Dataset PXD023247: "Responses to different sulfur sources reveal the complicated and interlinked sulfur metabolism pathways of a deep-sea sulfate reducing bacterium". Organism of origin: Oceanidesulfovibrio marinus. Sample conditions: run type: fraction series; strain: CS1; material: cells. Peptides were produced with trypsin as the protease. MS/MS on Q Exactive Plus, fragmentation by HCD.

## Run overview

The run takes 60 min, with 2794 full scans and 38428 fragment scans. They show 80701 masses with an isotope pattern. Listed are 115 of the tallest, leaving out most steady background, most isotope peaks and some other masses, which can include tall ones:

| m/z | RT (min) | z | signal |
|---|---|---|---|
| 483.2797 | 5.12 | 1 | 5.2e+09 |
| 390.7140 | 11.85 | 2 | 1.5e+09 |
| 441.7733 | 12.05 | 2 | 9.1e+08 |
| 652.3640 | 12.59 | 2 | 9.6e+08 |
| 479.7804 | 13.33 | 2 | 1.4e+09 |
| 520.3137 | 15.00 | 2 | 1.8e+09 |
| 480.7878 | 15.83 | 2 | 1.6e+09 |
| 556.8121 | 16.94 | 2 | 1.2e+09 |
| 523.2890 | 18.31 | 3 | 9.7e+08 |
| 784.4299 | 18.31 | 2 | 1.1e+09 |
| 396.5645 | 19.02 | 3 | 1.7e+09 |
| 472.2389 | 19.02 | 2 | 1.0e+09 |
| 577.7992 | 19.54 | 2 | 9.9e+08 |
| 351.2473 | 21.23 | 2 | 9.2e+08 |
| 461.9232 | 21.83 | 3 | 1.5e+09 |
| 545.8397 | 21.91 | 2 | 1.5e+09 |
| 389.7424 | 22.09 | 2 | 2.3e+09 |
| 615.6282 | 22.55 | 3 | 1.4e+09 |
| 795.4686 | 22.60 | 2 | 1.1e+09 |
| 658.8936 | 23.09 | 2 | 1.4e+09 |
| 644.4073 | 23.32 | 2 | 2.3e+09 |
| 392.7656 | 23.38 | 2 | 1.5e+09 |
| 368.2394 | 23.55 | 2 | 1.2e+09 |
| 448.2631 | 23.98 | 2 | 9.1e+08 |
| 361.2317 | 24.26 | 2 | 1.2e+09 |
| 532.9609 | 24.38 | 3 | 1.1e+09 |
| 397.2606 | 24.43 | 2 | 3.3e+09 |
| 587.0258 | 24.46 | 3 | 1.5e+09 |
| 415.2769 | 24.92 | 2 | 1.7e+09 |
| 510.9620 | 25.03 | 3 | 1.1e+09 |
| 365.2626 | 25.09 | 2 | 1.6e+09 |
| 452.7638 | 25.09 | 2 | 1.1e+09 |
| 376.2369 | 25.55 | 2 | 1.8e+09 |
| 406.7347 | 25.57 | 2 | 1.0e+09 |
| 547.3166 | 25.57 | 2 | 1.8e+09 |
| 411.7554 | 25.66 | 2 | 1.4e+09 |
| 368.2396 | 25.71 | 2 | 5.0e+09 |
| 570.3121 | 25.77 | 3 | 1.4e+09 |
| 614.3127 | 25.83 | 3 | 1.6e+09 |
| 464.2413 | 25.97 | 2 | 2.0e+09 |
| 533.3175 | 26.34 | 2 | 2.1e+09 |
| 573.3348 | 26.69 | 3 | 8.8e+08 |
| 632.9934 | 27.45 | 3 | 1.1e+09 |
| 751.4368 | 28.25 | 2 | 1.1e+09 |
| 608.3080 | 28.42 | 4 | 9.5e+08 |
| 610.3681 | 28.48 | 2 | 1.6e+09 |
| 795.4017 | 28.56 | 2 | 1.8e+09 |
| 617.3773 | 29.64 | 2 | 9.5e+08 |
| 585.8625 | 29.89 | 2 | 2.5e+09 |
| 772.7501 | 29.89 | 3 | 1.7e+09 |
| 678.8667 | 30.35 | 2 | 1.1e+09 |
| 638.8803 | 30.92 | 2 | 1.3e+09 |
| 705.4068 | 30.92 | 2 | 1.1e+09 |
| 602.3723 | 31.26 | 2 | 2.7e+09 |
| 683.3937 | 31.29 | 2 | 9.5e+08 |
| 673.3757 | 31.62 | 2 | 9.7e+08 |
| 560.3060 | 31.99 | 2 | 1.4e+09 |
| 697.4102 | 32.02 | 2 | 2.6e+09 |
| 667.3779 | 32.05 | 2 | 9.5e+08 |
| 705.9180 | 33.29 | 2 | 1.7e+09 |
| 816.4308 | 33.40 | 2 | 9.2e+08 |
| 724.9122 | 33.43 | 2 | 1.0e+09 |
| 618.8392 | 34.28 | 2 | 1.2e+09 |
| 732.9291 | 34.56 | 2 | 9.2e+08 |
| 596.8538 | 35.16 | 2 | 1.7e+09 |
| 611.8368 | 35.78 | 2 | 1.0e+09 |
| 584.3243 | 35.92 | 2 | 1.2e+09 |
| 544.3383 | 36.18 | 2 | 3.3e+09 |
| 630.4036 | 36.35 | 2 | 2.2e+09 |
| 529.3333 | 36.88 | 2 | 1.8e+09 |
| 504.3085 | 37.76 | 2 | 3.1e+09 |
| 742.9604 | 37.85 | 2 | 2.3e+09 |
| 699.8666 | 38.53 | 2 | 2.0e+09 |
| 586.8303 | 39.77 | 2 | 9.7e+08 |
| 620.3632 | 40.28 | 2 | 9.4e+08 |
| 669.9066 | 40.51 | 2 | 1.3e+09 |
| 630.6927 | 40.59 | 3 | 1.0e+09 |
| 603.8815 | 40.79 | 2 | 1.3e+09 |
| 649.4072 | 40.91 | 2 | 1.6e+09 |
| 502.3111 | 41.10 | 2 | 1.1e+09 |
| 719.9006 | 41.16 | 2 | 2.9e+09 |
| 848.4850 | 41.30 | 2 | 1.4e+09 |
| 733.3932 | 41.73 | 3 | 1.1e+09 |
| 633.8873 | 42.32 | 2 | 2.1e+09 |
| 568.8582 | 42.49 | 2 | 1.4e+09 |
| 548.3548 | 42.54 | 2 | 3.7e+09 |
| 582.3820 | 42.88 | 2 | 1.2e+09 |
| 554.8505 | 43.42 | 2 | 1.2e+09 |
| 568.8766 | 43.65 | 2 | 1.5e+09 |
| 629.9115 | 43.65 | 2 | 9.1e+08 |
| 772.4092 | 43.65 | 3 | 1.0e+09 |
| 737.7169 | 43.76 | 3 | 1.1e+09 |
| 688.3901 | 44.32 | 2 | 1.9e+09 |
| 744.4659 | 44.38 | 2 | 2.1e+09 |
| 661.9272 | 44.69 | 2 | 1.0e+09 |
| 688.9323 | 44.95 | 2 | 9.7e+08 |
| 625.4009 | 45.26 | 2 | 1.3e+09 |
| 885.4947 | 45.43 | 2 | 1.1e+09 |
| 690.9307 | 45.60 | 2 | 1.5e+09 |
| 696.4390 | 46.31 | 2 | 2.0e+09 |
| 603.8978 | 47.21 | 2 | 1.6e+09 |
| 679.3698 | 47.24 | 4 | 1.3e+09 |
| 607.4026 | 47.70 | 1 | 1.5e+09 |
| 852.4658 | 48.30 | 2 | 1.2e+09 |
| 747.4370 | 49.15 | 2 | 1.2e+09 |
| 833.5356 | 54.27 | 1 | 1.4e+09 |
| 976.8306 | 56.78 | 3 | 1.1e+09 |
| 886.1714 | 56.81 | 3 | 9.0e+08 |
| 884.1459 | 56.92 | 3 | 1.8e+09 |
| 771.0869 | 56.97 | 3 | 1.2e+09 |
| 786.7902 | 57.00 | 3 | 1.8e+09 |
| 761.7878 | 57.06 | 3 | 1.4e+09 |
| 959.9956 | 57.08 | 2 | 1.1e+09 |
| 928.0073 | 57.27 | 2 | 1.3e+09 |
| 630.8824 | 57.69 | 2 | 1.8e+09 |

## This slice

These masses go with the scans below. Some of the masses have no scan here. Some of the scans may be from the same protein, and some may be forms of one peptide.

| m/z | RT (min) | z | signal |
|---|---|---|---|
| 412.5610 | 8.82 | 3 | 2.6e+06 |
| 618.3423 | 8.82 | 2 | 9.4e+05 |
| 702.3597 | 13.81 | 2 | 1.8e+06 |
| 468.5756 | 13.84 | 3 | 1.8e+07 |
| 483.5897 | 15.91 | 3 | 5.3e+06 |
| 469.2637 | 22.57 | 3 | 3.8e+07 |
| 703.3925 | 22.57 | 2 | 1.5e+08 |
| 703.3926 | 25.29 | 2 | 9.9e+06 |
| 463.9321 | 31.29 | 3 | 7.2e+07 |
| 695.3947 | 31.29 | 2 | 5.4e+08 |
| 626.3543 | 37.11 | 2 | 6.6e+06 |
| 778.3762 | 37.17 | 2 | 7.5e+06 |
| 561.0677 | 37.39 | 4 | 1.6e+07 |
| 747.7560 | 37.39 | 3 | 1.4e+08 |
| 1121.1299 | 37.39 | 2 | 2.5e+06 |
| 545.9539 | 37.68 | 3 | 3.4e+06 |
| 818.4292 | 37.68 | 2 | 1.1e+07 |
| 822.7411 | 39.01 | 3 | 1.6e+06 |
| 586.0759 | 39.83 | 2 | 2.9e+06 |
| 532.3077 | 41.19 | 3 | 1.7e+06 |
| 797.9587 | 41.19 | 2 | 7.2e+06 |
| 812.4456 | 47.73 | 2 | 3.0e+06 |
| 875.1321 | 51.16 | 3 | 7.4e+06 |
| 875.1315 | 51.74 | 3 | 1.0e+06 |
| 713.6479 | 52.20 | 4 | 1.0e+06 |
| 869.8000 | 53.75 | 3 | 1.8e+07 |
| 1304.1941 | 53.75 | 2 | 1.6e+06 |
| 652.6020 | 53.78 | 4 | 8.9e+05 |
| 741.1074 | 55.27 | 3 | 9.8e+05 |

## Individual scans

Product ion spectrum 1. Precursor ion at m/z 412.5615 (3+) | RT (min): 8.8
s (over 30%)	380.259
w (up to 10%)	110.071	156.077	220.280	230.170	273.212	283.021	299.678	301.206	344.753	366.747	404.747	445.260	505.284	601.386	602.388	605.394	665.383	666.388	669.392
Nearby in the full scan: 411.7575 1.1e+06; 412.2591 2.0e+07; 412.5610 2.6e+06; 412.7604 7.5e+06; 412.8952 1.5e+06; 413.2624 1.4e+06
Leading candidate: [TMT6plex]-RPDQVPSAH
Reliability: 0.55
Alternatives: none close
Protein: DegT/DnrJ/EryC1/StrS family aminotransferase (E8L03_14870, A0ABX6NJ23), if the peptide is right
Identified fragments:
110.07  imm H
156.08  y1
230.17  intact tag
299.68  b3^2+
505.28  b7^2+

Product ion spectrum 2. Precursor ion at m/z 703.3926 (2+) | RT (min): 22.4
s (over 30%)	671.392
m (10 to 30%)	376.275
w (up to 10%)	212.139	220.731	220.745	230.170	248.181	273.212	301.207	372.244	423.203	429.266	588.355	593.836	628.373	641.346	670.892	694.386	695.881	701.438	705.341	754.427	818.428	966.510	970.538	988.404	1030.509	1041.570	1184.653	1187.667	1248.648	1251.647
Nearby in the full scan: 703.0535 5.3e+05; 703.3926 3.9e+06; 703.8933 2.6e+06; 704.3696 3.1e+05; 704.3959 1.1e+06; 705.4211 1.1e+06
Leading candidate: [TMT6plex]-AAGM[Oxidation]ELPDK[TMT6plex]
Reliability: 0.99
Alternatives: none close
Protein: Tungsten ABC transporter substrate-binding protein (DQK91_04890, A0A6P1ZKL6)
Identified fragments:
230.17  intact tag
273.21  a1
301.21  b1
372.24  b2
376.28  y1
429.27  b3
588.36  y3
641.35  b5-64
671.39  prec-64^2+
694.39  prec-18^2+
701.44  y4
705.34  b5
754.43  b6-64
818.43  b6
966.51  b8-64
970.54  y7-64
1030.51  b8
1041.57  y8-64

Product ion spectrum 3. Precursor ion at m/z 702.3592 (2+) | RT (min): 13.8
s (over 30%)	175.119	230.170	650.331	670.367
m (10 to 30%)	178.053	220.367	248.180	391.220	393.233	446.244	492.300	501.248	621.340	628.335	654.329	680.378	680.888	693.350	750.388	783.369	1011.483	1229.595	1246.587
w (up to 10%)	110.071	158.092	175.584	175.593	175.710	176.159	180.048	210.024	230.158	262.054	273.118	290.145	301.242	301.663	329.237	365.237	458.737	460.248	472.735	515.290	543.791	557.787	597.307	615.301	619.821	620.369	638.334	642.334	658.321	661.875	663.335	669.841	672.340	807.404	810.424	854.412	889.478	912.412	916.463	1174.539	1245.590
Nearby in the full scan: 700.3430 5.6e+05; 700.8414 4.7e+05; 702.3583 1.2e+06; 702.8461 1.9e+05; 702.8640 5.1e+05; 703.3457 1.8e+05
Leading candidate: [TMT6plex]-YVEEGHGIDR
Reliability: 0.99
Alternatives: none close
Protein: Tungsten ABC transporter substrate-binding protein (DQK91_04890, A0A6P1ZKL6)
Identified fragments:
110.07  imm H
158.09  y1-17
175.12  y1
230.17  intact tag
273.12  y2-17
290.15  y2
365.24  a1
393.23  b1
460.25  y4
472.74  b6^2+
492.30  b2
501.25  b7^2+
557.79  b8^2+
597.31  y5
615.30  b9^2+
621.34  b3
654.33  y6
693.35  prec-18^2+
750.39  b4
783.37  y7
807.40  b5
912.41  y8
1011.48  y9
1229.60  b9

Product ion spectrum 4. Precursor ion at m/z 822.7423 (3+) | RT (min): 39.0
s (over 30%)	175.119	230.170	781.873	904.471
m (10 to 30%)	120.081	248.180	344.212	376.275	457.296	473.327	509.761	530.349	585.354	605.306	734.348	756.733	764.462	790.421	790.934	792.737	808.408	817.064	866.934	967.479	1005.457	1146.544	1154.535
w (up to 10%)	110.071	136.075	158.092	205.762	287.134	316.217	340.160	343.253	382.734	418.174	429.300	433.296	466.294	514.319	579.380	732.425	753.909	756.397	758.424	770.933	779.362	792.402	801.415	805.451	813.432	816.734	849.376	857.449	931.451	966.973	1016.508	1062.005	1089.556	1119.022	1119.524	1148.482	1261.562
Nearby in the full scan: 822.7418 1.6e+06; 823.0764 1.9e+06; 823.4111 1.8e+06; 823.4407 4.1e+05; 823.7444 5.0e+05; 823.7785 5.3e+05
Leading candidate: [TMT6plex]-NLGAFGDGGAVLC[Carbamidomethyl]RDEAVMER
Reliability: 0.99
Alternatives: none close
Protein: DegT/DnrJ/EryC1/StrS family aminotransferase (E8L03_14870, A0ABX6NJ23)
Identified fragments:
120.08  imm F
158.09  y1-17
175.12  y1
230.17  intact tag
287.13  y2-17
316.22  a1
344.21  b1
418.17  y3-17
429.30  a2
457.30  b2
514.32  b3
585.35  b4
605.31  y5
732.43  b5
734.35  y6
781.87  y14^2+
816.73  prec-18^3+
817.06  prec-17^3+
849.38  y7
866.93  b15^2+
904.47  b7
931.45  b16^2+
966.97  b17^2+
967.48  b17^2+ M+1
1005.46  y19^2+
1016.51  b18^2+
1062.01  y20^2+
1089.56  b10
1146.54  b20^2+
1148.48  y9-17
1261.56  y10-17

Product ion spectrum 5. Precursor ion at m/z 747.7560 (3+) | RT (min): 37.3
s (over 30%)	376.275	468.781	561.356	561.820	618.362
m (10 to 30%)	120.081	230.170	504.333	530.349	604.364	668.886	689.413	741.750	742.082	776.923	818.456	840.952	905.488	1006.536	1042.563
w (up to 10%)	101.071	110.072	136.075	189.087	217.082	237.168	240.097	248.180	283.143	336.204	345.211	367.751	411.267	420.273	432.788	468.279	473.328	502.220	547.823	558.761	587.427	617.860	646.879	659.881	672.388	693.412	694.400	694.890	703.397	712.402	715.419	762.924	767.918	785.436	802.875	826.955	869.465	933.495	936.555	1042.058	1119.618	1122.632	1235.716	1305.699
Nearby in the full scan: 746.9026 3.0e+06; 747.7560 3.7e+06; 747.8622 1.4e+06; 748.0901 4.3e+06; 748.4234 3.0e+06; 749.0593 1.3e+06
Leading candidate: [TMT6plex]-K[TMT6plex]FSDWITSEQGQK[TMT6plex]
Reliability: 0.99
Alternatives: none close
Protein: Tungsten ABC transporter substrate-binding protein (DQK91_04890, A0A6P1ZKL6)
Identified fragments:
101.07  imm Q
120.08  imm F
189.09  int(TS)
217.08  int(SE)
230.17  intact tag
345.21  y4^2+
367.75  b2^2+
376.28  y1
411.27  b3^2+
468.78  b4^2+
504.33  y2
561.36  y3
561.82  b5^2+
587.43  b1
618.36  b6^2+
659.88  b7-18^2+
668.89  b7^2+
672.39  y4-17
689.41  y4
703.40  b8-18^2+
712.40  b8^2+
741.75  prec-18^3+
742.08  prec-17^3+
767.92  b9-18^2+
776.92  b9^2+
818.46  y5
840.95  b10^2+
869.47  b11^2+
905.49  y6
933.50  b12^2+
936.56  b4
1006.54  y7
1119.62  y8
1122.63  b5
1235.72  b6
1305.70  y9

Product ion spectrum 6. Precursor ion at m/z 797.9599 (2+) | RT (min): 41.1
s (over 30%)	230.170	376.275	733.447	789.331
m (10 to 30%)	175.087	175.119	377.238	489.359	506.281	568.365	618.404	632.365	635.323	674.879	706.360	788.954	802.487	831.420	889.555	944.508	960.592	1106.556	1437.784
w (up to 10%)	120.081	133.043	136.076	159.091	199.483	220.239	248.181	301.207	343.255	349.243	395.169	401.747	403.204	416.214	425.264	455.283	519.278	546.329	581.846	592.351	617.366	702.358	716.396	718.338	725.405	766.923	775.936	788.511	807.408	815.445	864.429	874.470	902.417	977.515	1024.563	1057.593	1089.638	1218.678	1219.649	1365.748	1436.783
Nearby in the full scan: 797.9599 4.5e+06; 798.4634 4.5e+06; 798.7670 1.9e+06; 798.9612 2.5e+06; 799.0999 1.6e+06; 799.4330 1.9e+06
Leading candidate: [TMT6plex]-FQ[Deamidated]EATGIELK[TMT6plex]
Reliability: 0.99
Alternatives: none close
Protein: Tungsten ABC transporter substrate-binding protein (DQK91_04890, A0A6P1ZKL6)
Identified fragments:
120.08  imm F
230.17  intact tag
349.24  a1
376.28  y1
377.24  b1
489.36  y2
506.28  b2
618.40  y3
635.32  b3
706.36  b4
788.51  y5
788.95  prec-18^2+
807.41  b5
864.43  b6
889.56  y6
960.59  y7
977.52  b7
1089.64  y8
1106.56  b8
1218.68  y9
1219.65  b9

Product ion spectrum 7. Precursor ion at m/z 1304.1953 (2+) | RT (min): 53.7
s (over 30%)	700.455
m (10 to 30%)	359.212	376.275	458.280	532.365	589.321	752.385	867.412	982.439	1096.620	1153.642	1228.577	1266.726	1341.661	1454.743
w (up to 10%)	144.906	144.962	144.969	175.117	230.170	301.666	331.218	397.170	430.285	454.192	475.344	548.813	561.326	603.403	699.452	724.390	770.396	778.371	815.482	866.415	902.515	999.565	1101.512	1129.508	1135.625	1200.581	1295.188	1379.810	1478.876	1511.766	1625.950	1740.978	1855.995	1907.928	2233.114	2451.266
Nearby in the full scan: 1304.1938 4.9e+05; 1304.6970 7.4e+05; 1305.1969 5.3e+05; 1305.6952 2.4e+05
Leading candidate: [TMT6plex]-EVMYN[Deamidated]DFVIIGPPSDPAGVK[TMT6plex]
Reliability: 0.99
Alternatives: none close
Protein: Tungsten ABC transporter substrate-binding protein (DQK91_04890, A0A6P1ZKL6)
Identified fragments:
230.17  intact tag
331.22  a1
359.21  b1
376.28  y1
397.17  int(PPSD)
430.29  a2
458.28  b2
475.34  y2
532.37  y3
561.33  a3
589.32  b3
603.40  y4
700.46  y5
724.39  a4
752.39  b4
815.48  y6
867.41  b5
902.52  y7
982.44  b6
999.57  y8
1096.62  y9
1101.51  a7
1129.51  b7
1135.63  y10-18
1153.64  y10
1200.58  a8
1228.58  b8
1266.73  y11
1295.19  prec-18^2+
1341.66  b9
1379.81  y12
1454.74  b10
1478.88  y13
1511.77  b11
1625.95  y14
1740.98  y15
1856.00  y16
1907.93  b15

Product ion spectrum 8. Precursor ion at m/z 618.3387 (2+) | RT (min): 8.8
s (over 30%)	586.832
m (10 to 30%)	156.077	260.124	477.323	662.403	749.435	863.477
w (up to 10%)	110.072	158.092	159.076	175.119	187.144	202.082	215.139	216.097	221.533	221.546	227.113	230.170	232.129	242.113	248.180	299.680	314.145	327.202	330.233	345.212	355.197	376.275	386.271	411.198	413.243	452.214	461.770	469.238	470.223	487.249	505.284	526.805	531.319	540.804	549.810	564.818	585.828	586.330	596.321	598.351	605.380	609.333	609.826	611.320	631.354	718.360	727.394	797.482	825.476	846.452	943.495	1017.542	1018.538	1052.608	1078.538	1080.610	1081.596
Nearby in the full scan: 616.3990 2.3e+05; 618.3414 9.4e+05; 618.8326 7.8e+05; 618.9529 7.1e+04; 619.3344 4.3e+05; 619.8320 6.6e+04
Leading candidate: [TMT6plex]-RPDQVPSAH
Reliability: 0.99
Alternatives: none close
Protein: DegT/DnrJ/EryC1/StrS family aminotransferase (E8L03_14870, A0ABX6NJ23)
Identified fragments:
110.07  imm H
156.08  y1
227.11  y2
230.17  intact tag
314.15  y3
355.20  b4-17^2+
386.27  b1
411.20  y4
413.24  b5^2+
461.77  b6^2+
505.28  b7^2+
540.80  b8^2+
598.35  b3
609.33  prec-18^2+
609.83  prec-17^2+
797.48  a5
825.48  b5

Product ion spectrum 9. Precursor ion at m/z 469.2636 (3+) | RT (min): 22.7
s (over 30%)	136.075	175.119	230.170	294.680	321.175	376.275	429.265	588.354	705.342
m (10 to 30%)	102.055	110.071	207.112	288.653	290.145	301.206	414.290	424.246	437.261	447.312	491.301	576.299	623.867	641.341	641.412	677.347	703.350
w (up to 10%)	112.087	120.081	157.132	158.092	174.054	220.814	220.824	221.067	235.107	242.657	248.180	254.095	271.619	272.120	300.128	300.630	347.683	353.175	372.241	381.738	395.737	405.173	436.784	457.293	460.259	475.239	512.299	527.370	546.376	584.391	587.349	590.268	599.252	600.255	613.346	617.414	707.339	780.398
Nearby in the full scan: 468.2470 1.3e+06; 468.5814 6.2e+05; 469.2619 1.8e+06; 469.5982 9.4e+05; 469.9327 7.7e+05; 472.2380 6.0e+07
The same neutral mass as scan 2, at another charge and at about the same time. The peaks in common include that scan's b1, b2, b3, b5, y1 and y3.
Leading candidate: [TMT6plex]-AAGM[Oxidation]ELPDK[TMT6plex]
Reliability: 0.99
Alternatives: none close
Protein: Tungsten ABC transporter substrate-binding protein (DQK91_04890, A0A6P1ZKL6)
Identified fragments:
102.06  imm E
230.17  intact tag
294.68  y3^2+
301.21  b1
372.24  b2
376.28  y1
429.27  b3
491.30  y2
512.30  b4-64
576.30  b4
588.35  y3
641.34  b5-64
677.35  a5
705.34  b5
Likely co-fragmented peptide: [TMT6plex]-ALLGGYGHDDR, 3+, precursor 468.25. Ions: y1 175.12, y2 290.15, y3 405.17, b2 414.29, b3 527.37, b4 584.39, y5 599.25, b5 641.41

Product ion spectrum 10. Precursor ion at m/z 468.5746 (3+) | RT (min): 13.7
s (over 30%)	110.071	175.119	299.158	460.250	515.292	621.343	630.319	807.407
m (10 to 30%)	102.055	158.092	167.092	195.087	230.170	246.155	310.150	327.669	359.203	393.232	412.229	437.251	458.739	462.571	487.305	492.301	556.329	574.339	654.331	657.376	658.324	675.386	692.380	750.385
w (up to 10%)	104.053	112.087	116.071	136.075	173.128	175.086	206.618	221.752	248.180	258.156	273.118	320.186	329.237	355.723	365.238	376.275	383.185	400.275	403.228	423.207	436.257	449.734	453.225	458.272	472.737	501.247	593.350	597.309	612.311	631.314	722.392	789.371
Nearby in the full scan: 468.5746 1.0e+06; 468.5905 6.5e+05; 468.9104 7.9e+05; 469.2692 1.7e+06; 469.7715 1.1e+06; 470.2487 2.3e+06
The same neutral mass as scan 3, at another charge and at about the same time. The peaks in common include that scan's b4, b5, b6^2+, b7^2+, y1, y4, y5 and y6.
Leading candidate: [TMT6plex]-YVEEGHGIDR
Reliability: 0.99
Alternatives: none close
Protein: Tungsten ABC transporter substrate-binding protein (DQK91_04890, A0A6P1ZKL6)
Identified fragments:
102.06  imm E
110.07  imm H
112.09  imm R-17
136.08  imm Y
158.09  y1-17
167.09  int(GH-28)
175.12  y1
195.09  int(GH)
230.17  intact tag
273.12  y2-17
299.16  y5^2+
327.67  y6^2+
365.24  a1
383.19  y7-18^2+
393.23  b1
403.23  y3
460.25  y4
462.57  prec-18^3+
472.74  b6^2+
492.30  b2
501.25  b7^2+
593.35  a3
597.31  y5
621.34  b3
654.33  y6
722.39  a4
750.39  b4
807.41  b5

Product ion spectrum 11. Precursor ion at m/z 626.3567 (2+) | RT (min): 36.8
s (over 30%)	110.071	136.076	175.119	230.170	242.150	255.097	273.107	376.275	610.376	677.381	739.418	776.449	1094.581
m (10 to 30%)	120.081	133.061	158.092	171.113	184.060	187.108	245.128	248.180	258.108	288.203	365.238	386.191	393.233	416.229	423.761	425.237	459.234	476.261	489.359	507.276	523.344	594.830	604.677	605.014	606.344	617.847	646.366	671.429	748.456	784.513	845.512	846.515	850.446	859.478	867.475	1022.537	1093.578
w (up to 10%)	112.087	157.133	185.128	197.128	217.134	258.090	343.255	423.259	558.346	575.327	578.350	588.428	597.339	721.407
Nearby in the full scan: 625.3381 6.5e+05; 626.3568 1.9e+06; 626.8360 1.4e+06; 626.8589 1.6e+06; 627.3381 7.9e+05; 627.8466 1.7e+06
Leading candidate: [TMT6plex]-YNVAVPFGR
Reliability: 0.99
Alternatives: none close
Protein: DegT/DnrJ/EryC1/StrS family aminotransferase (E8L03_14870, A0ABX6NJ23)
Identified fragments:
112.09  imm R-17
120.08  imm F
136.08  imm Y
158.09  y1-17
175.12  y1
230.17  intact tag
365.24  a1
393.23  b1
459.23  y4-17
476.26  y4
507.28  b2
575.33  y5
578.35  a3
606.34  b3
617.85  prec-17^2+
646.37  y6
677.38  b4
748.46  a5
776.45  b5
859.48  y8

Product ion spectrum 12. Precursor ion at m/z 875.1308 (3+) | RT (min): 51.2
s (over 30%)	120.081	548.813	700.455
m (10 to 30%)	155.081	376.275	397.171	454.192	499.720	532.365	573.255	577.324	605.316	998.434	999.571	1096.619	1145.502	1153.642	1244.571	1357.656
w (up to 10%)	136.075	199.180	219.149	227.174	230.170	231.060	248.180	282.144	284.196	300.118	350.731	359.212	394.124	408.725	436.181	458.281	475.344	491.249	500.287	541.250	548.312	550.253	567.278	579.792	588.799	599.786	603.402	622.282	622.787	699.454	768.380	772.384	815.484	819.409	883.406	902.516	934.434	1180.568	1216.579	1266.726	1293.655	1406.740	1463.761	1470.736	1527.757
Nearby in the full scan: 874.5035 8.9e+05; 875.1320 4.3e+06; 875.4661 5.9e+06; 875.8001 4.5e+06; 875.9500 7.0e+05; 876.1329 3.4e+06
Against scan 7, the neutral mass is about 15.99 Da heavier. Recurring here: scan 7's y4, y5, y6, y7, y8, y9, y10 and y11. Shifted by that mass: scan 7's b3 to 605.32, b4 to 768.38, b5 to 883.41, b6 to 998.43, b7 to 1145.50.
Leading candidate: [TMT6plex]-EVM[Oxidation]YN[Deamidated]DFVIIGPPSDPAGVK[TMT6plex]
Reliability: 0.99
Alternatives: none close
Protein: Tungsten ABC transporter substrate-binding protein (DQK91_04890, A0A6P1ZKL6)
Identified fragments:
120.08  imm F
136.08  imm Y
155.08  int(GP)
199.18  int(II-28)
227.17  int(II)
230.17  intact tag
231.06  int(N[Deamidated]D)
282.14  int(PPS)
284.20  int(IIG)
300.12  int(PSD)
350.73  y5^2+
359.21  b1
376.28  y1
394.12  int(YN[Deamidated]D)
397.17  int(PPSD)
458.28  b2
475.34  y2
500.29  y8^2+
532.37  y3
548.81  y9^2+
577.32  y10^2+
603.40  y4
605.32  b3
700.46  y5
768.38  b4
815.48  y6
819.41  b5-64
883.41  b5
902.52  y7
934.43  b6-64
998.43  b6
999.57  y8
1096.62  y9
1145.50  b7
1153.64  y10
1180.57  b8-64
1216.58  a8
1244.57  b8
1266.73  y11
1293.66  b9-64
1357.66  b9
1406.74  b10-64
1463.76  b11-64
1470.74  b10
1527.76  b11

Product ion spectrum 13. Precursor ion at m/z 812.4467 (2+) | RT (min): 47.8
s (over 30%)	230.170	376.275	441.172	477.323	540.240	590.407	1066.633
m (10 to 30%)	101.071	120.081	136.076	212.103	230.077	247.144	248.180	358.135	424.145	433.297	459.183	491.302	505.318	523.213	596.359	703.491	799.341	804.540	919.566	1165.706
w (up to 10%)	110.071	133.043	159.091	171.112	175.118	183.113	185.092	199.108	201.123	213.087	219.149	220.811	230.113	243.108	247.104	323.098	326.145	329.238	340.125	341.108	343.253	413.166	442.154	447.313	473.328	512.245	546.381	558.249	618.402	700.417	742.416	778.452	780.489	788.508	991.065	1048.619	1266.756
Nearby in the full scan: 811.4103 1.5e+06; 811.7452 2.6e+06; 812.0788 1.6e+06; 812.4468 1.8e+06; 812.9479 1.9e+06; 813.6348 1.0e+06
Leading candidate: DNQTVFDTILTK[TMT6plex]
Reliability: 0.99
Alternatives: none close
Protein: DegT/DnrJ/EryC1/StrS family aminotransferase (E8L03_14870, A0ABX6NJ23)
Identified fragments:
101.07  imm Q
120.08  imm F
183.11  int(TV-18)
201.12  int(TV)
212.10  int(QT-18)
219.15  int(VF-28)
230.08  b2
230.11  int(QT)
230.17  intact tag
243.11  int(NQ)
247.14  int(VF)
340.13  b3-18
341.11  b3-17
358.14  b3
376.28  y1
441.17  b4-18
442.15  b4-17
459.18  b4
477.32  y2
540.24  b5-18
558.25  b5
590.41  y3
703.49  y4
804.54  y5
919.57  y6
1048.62  y7-18
1066.63  y7
1165.71  y8
1266.76  y9

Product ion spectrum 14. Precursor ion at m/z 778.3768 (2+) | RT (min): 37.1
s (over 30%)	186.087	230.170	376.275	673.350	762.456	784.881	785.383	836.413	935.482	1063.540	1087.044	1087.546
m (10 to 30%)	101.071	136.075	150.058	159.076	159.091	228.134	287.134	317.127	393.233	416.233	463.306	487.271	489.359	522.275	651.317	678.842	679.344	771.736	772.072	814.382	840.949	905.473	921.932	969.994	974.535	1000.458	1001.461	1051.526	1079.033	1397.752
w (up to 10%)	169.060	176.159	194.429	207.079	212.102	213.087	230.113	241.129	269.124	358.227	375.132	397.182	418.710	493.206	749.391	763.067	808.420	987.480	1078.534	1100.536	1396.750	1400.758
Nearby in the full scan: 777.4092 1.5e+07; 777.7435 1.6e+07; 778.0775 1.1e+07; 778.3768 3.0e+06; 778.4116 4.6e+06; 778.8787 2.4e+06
Leading candidate: [TMT6plex]-QEWYVQTGQGM
Reliability: 0.99
Alternatives: none close
Protein: Tungsten ABC transporter substrate-binding protein (DQK91_04890, A0A6P1ZKL6)
Identified fragments:
101.07  imm Q
136.08  imm Y
150.06  y1
159.09  imm W
207.08  y2
230.17  intact tag
269.12  int(QTG-18)
287.13  int(QTG)
317.13  y3-18
358.23  b1
375.13  y4-17
487.27  b2
493.21  y5
673.35  b3
808.42  a4
836.41  b4
935.48  b5
1063.54  b6

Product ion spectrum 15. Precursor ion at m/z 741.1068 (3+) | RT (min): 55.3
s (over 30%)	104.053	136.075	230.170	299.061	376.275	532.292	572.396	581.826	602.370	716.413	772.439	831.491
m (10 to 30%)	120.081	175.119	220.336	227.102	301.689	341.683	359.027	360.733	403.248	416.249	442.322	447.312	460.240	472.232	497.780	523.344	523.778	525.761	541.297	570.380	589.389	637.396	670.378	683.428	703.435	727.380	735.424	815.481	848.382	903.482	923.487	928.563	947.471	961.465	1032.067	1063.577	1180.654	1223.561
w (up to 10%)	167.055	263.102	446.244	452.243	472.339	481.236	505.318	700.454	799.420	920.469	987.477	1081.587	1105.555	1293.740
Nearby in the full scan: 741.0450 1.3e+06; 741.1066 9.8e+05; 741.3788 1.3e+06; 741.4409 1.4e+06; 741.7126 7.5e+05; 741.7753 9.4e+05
Leading candidate: [TMT6plex]-VLFNQYSVIIVNPEK[TMT6plex]
Reliability: 0.99
Alternatives: none close
Protein: Tungsten ABC transporter substrate-binding protein (DQK91_04890, A0A6P1ZKL6)
Identified fragments:
120.08  imm F
136.08  imm Y
230.17  intact tag
301.69  y3^2+
376.28  y1
442.32  b2
505.32  y2
589.39  b3
602.37  y3
703.44  b4
716.41  y4
735.42  prec-17^3+
815.48  y5
831.49  b5
928.56  y6
1063.58  b7-18
1081.59  b7
1180.65  b8
1293.74  b9
Likely co-fragmented peptide: [TMT6plex]-IAGVSDMM[Oxidation]ALGMEM[Oxidation]FK[TMT6plex], 3+, precursor 741.04. Ions: y2 523.34, b4 570.38, y3 670.38, b6 772.44, y4 799.42, b7 903.48, y6 987.48

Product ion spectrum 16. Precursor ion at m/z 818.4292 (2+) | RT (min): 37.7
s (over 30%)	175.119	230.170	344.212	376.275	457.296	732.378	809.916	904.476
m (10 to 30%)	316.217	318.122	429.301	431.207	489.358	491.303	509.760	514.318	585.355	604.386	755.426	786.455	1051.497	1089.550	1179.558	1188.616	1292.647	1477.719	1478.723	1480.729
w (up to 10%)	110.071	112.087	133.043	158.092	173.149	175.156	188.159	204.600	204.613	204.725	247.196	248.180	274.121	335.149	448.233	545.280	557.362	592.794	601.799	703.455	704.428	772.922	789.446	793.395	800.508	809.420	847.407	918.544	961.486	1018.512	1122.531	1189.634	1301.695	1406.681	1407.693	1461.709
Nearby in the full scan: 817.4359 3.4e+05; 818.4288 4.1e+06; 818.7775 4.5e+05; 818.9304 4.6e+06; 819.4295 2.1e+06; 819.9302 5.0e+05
Compared with scan 4, this peptide measures about 830.36 Da lighter. Shared peaks include scan 4's b1, b2, b3, b4, b7, b10 and y1.
Leading candidate: [TMT6plex]-NLGAFGDGGAVLC[Carbamidomethyl]R
Reliability: 0.99
Alternatives: none close
Protein: DegT/DnrJ/EryC1/StrS family aminotransferase (E8L03_14870, A0ABX6NJ23)
Identified fragments:
112.09  imm R-17
133.04  imm C(cam)
158.09  y1-17
175.12  y1
230.17  intact tag
274.12  int(LC[Carbamidomethyl])
316.22  a1
318.12  y2-17
335.15  y2
344.21  b1
429.30  a2
431.21  y3-17
448.23  y3
457.30  b2
514.32  b3
557.36  a4
585.36  b4
732.38  y7
789.45  b6
809.42  prec-18^2+
809.92  prec-17^2+
847.41  y8
904.48  b7
961.49  b8
1018.51  b9
1051.50  y10
1089.55  b10
1122.53  y11
1179.56  y12
1188.62  b11
1292.65  y13
1301.70  b12

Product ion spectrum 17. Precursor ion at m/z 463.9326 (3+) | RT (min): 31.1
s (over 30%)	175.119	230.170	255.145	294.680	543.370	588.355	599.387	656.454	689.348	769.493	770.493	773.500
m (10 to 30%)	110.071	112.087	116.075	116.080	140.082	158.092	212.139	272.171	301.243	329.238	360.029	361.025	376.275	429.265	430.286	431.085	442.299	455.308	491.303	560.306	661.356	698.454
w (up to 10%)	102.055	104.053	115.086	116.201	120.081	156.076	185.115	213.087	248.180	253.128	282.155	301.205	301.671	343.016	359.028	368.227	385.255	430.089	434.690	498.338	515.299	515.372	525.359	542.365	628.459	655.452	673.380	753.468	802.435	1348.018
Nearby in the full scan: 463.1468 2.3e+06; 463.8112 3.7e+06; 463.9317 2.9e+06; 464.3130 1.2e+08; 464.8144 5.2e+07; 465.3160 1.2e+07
Against scan 9, this peptide measures about 15.99 Da lighter. The peaks in common include that scan's b1, b3, y1, y2, y3 and y3^2+. Moved by the same mass: scan 9's b4 to 560.31, b5 to 689.35.
Leading candidate: [TMT6plex]-AAGMELPDK[TMT6plex]
Reliability: 0.99
Alternatives: none close
Protein: Tungsten ABC transporter substrate-binding protein (DQK91_04890, A0A6P1ZKL6)
Identified fragments:
102.06  imm E
104.05  imm M
230.17  intact tag
294.68  y3^2+
301.21  b1
376.28  y1
429.27  b3
491.30  y2
560.31  b4
588.36  y3
661.36  a5
689.35  b5
802.44  b6

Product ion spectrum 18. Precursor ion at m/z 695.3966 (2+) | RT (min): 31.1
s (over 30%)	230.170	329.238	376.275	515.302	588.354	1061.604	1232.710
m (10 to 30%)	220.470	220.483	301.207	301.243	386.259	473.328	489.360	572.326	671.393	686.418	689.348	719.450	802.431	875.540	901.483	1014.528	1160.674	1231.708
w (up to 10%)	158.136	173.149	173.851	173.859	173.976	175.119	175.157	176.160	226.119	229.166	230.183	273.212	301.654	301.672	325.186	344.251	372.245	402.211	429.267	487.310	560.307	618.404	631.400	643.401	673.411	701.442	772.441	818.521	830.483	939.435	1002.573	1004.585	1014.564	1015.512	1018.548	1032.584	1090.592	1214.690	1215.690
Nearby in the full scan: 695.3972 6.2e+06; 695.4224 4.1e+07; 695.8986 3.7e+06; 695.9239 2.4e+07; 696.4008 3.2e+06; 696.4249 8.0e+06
The same neutral mass as scan 17, at another charge and at about the same time. Shared peaks include that scan's b1, b3, b4, b5, b6, y1 and y3.
Leading candidate: [TMT6plex]-AAGMELPDK[TMT6plex]
Reliability: 0.99
Alternatives: none close
Protein: Tungsten ABC transporter substrate-binding protein (DQK91_04890, A0A6P1ZKL6)
Identified fragments:
230.17  intact tag
273.21  a1
301.21  b1
344.25  a2
372.25  b2
376.28  y1
429.27  b3
560.31  b4
588.35  y3
689.35  b5
701.44  y4
802.43  b6
830.48  y5
1014.53  b8
1018.55  y7
Likely co-fragmented peptide: [TMT6plex]-VGEGVTELK[TMT6plex], 2+, precursor 695.42. Ions: b2 386.26, y2 489.36, b3 515.30, b4 572.33, y3 618.40, b5 671.39, y4 719.45, b6 772.44, y5 818.52, y6 875.54, b7 901.48, y7 1004.59, b8 1014.56, y8 1061.60

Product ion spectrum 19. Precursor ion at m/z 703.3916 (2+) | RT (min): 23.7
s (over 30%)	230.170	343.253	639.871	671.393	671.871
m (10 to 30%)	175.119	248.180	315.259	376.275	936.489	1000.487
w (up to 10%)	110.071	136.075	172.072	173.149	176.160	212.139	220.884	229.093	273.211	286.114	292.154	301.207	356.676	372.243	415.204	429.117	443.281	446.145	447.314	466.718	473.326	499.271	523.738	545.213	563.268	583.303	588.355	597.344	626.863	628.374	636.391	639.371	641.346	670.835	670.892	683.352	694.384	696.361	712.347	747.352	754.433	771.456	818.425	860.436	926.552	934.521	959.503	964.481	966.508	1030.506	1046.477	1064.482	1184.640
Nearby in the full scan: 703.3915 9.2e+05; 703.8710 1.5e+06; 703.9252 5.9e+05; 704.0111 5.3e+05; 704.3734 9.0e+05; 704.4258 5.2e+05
The same neutral mass as scan 9, at another charge. Recurring here: that scan's b1, b2, y1 and y3.
Leading candidate: [TMT6plex]-AAGM[Oxidation]ELPDK[TMT6plex]
Reliability: 0.90
Alternatives: none close
Protein: Tungsten ABC transporter substrate-binding protein (DQK91_04890, A0A6P1ZKL6)
Identified fragments:
230.17  intact tag
273.21  a1
301.21  b1
372.24  b2
376.28  y1
588.36  y3
641.35  b5-64
671.39  prec-64^2+
694.38  prec-18^2+
754.43  b6-64
818.43  b6
959.50  y6-18
966.51  b8-64
1030.51  b8
Likely co-fragmented peptide: [TMT6plex]-AAAQTVYPK[TMT6plex], 2+, precursor 703.93. Ions: b3 443.28, y2 473.33, y3 636.39, b6 771.46, b7 934.52

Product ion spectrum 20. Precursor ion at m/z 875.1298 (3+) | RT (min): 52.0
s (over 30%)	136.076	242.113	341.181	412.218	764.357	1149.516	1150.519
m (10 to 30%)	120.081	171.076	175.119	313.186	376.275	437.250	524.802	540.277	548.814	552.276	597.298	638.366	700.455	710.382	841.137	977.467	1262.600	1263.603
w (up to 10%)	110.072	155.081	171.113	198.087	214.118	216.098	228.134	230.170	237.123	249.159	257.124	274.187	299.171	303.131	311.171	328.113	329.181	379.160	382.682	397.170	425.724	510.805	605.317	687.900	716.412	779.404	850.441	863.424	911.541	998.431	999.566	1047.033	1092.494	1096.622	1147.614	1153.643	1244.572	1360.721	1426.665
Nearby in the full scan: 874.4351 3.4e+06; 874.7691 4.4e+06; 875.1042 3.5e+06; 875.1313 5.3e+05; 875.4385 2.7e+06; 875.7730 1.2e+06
The same precursor as scan 12. Shared peaks include that scan's b6, b8, y1, y5, y8, y9, y9^2+ and y10.
Leading candidate: [TMT6plex]-EVM[Oxidation]YN[Deamidated]DFVIIGPPSDPAGVK[TMT6plex]
Reliability: 0.75
Alternatives: none close
Protein: Tungsten ABC transporter substrate-binding protein (DQK91_04890, A0A6P1ZKL6), if the peptide is right
Identified fragments:
120.08  imm F
136.08  imm Y
230.17  intact tag
376.28  y1
548.81  y9^2+
605.32  b3
700.46  y5
998.43  b6
999.57  y8
1096.62  y9
1153.64  y10
1244.57  b8

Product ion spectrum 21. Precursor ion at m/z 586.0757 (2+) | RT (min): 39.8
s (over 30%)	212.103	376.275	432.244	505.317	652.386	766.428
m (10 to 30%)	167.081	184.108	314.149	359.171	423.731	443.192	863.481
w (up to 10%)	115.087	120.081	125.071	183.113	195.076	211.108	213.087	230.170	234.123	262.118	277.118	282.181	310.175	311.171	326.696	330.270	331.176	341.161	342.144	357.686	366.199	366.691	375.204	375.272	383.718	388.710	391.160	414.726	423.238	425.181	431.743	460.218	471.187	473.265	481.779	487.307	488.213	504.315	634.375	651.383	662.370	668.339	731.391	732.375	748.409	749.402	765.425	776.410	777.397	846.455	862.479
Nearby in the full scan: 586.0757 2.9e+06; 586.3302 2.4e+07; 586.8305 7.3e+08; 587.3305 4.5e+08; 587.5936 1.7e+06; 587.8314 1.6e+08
Leading candidate: unidentified

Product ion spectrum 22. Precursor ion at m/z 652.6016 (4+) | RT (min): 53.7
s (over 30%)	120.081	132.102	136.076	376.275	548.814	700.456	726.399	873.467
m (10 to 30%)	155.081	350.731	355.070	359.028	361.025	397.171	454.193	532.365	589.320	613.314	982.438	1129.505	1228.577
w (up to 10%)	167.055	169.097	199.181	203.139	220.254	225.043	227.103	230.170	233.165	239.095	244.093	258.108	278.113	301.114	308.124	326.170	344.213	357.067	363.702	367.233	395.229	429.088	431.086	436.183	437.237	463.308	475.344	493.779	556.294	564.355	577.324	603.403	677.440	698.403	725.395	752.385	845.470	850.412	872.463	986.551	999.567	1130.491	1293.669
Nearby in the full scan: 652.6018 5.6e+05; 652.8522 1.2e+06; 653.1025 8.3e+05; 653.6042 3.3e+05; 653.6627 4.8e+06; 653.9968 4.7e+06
Same neutral mass as scan 7, in a different charge state and at about the same time. The peaks in common include scan 7's b7, b8, y1, y2, y3, y4, y5 and y8.
Leading candidate: [TMT6plex]-EVMYN[Deamidated]DFVIIGPPSDPAGVK[TMT6plex]
Reliability: 0.95
Alternatives: none close
Protein: Tungsten ABC transporter substrate-binding protein (DQK91_04890, A0A6P1ZKL6)
Identified fragments:
120.08  imm F
136.08  imm Y
155.08  int(GP)
169.10  int(PA)
230.17  intact tag
350.73  y5^2+
376.28  y1
397.17  int(PPSD)
475.34  y2
532.37  y3
548.81  y9^2+
577.32  y10^2+
589.32  b3
603.40  y4
700.46  y5
752.39  b4
982.44  b6
999.57  y8
1129.51  b7
1228.58  b8

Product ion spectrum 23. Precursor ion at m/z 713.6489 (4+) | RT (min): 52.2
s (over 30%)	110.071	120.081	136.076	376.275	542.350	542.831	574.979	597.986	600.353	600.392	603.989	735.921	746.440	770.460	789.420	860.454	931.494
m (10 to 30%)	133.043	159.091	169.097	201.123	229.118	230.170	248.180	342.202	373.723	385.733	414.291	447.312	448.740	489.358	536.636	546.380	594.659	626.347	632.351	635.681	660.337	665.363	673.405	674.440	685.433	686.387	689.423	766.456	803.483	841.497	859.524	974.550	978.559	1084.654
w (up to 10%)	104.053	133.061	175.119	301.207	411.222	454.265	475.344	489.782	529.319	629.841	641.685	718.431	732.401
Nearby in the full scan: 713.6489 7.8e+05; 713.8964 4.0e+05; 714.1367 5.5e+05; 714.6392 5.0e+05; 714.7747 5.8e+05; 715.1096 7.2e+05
Leading candidate: [TMT6plex]-ALQFGIDC[Carbamidomethyl]NADILLVHAPPAEK[TMT6plex] at M+1
Reliability: 0.98
Alternatives: none close
Protein: Tungsten ABC transporter substrate-binding protein (DQK91_04890, A0A6P1ZKL6)
Identified fragments:
110.07  imm H
120.08  imm F
133.04  imm C(cam)
230.17  intact tag
301.21  b1
342.20  int(DIL)
376.28  y1
385.73  y5^2+
414.29  b2
489.78  y7^2+
542.35  b3
626.35  y15^3+
673.41  y4
689.42  b4
746.44  b5
766.46  y12^2+
770.46  y5
841.50  y6
859.52  b6
974.55  b7
978.56  y7

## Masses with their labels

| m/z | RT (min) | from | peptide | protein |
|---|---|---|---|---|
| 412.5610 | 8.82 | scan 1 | [TMT6plex]-RPDQVPSAH (uncertain) | DegT/DnrJ/EryC1/StrS family aminotransferase (A0ABX6NJ23), if the peptide is right |
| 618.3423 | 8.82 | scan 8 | [TMT6plex]-RPDQVPSAH | DegT/DnrJ/EryC1/StrS family aminotransferase (A0ABX6NJ23) |
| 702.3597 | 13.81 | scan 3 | [TMT6plex]-YVEEGHGIDR | Tungsten ABC transporter substrate-binding protein (A0A6P1ZKL6) |
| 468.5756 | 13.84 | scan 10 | [TMT6plex]-YVEEGHGIDR | Tungsten ABC transporter substrate-binding protein (A0A6P1ZKL6) |
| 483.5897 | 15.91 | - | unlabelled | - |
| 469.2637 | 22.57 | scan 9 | [TMT6plex]-AAGM[Oxidation]ELPDK[TMT6plex] | Tungsten ABC transporter substrate-binding protein (A0A6P1ZKL6) |
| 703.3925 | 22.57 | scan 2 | [TMT6plex]-AAGM[Oxidation]ELPDK[TMT6plex] | Tungsten ABC transporter substrate-binding protein (A0A6P1ZKL6) |
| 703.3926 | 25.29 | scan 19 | [TMT6plex]-AAGM[Oxidation]ELPDK[TMT6plex] | Tungsten ABC transporter substrate-binding protein (A0A6P1ZKL6) |
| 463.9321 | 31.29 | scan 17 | [TMT6plex]-AAGMELPDK[TMT6plex] | Tungsten ABC transporter substrate-binding protein (A0A6P1ZKL6) |
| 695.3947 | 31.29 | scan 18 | [TMT6plex]-AAGMELPDK[TMT6plex] | Tungsten ABC transporter substrate-binding protein (A0A6P1ZKL6) |
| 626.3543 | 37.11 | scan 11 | [TMT6plex]-YNVAVPFGR | DegT/DnrJ/EryC1/StrS family aminotransferase (A0ABX6NJ23) |
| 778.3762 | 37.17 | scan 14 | [TMT6plex]-QEWYVQTGQGM | Tungsten ABC transporter substrate-binding protein (A0A6P1ZKL6) |
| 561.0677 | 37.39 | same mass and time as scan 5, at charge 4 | [TMT6plex]-K[TMT6plex]FSDWITSEQGQK[TMT6plex] | Tungsten ABC transporter substrate-binding protein (A0A6P1ZKL6) |
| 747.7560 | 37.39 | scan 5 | [TMT6plex]-K[TMT6plex]FSDWITSEQGQK[TMT6plex] | Tungsten ABC transporter substrate-binding protein (A0A6P1ZKL6) |
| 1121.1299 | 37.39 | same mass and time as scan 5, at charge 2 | [TMT6plex]-K[TMT6plex]FSDWITSEQGQK[TMT6plex] | Tungsten ABC transporter substrate-binding protein (A0A6P1ZKL6) |
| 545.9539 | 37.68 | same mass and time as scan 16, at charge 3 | [TMT6plex]-NLGAFGDGGAVLC[Carbamidomethyl]R | DegT/DnrJ/EryC1/StrS family aminotransferase (A0ABX6NJ23) |
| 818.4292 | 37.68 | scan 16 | [TMT6plex]-NLGAFGDGGAVLC[Carbamidomethyl]R | DegT/DnrJ/EryC1/StrS family aminotransferase (A0ABX6NJ23) |
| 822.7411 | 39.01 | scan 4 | [TMT6plex]-NLGAFGDGGAVLC[Carbamidomethyl]RDEAVMER | DegT/DnrJ/EryC1/StrS family aminotransferase (A0ABX6NJ23) |
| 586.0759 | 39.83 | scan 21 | unlabelled | - |
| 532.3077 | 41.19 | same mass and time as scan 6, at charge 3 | [TMT6plex]-FQ[Deamidated]EATGIELK[TMT6plex] | Tungsten ABC transporter substrate-binding protein (A0A6P1ZKL6) |
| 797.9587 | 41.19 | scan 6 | [TMT6plex]-FQ[Deamidated]EATGIELK[TMT6plex] | Tungsten ABC transporter substrate-binding protein (A0A6P1ZKL6) |
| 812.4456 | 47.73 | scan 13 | DNQTVFDTILTK[TMT6plex] | DegT/DnrJ/EryC1/StrS family aminotransferase (A0ABX6NJ23) |
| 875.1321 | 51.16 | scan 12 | [TMT6plex]-EVM[Oxidation]YN[Deamidated]DFVIIGPPSDPAGVK[TMT6plex] | Tungsten ABC transporter substrate-binding protein (A0A6P1ZKL6) |
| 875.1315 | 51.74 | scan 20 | [TMT6plex]-EVM[Oxidation]YN[Deamidated]DFVIIGPPSDPAGVK[TMT6plex] (uncertain) | Tungsten ABC transporter substrate-binding protein (A0A6P1ZKL6), if the peptide is right |
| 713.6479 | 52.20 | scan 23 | [TMT6plex]-ALQFGIDC[Carbamidomethyl]NADILLVHAPPAEK[TMT6plex] at M+1 | Tungsten ABC transporter substrate-binding protein (A0A6P1ZKL6) |
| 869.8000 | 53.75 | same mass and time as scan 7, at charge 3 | [TMT6plex]-EVMYN[Deamidated]DFVIIGPPSDPAGVK[TMT6plex] | Tungsten ABC transporter substrate-binding protein (A0A6P1ZKL6) |
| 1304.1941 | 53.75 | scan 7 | [TMT6plex]-EVMYN[Deamidated]DFVIIGPPSDPAGVK[TMT6plex] | Tungsten ABC transporter substrate-binding protein (A0A6P1ZKL6) |
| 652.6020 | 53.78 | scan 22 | [TMT6plex]-EVMYN[Deamidated]DFVIIGPPSDPAGVK[TMT6plex] | Tungsten ABC transporter substrate-binding protein (A0A6P1ZKL6) |
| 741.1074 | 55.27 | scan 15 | [TMT6plex]-VLFNQYSVIIVNPEK[TMT6plex] | Tungsten ABC transporter substrate-binding protein (A0A6P1ZKL6) |

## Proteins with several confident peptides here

- Scans 2, 3, 5, 6, 7, 9, 10, 12, 14, 15, 17, 18, 19, 22 and 23: 8 peptides of Tungsten ABC transporter substrate-binding protein (DQK91_04890, A0A6P1ZKL6). These scans cover residues 49-58, 67-88, 90-99, 101-120, 157-176, 219-233 and 244-256 of its 274 residues. Scan 20 may belong here too.
- Scans 4, 8, 11, 13 and 16: 5 peptides of DegT/DnrJ/EryC1/StrS family aminotransferase (E8L03_14870, A0ABX6NJ23). These scans cover residues 15-26, 191-211, 224-232 and 278-286 of its 369 residues. Scan 1 may belong here too.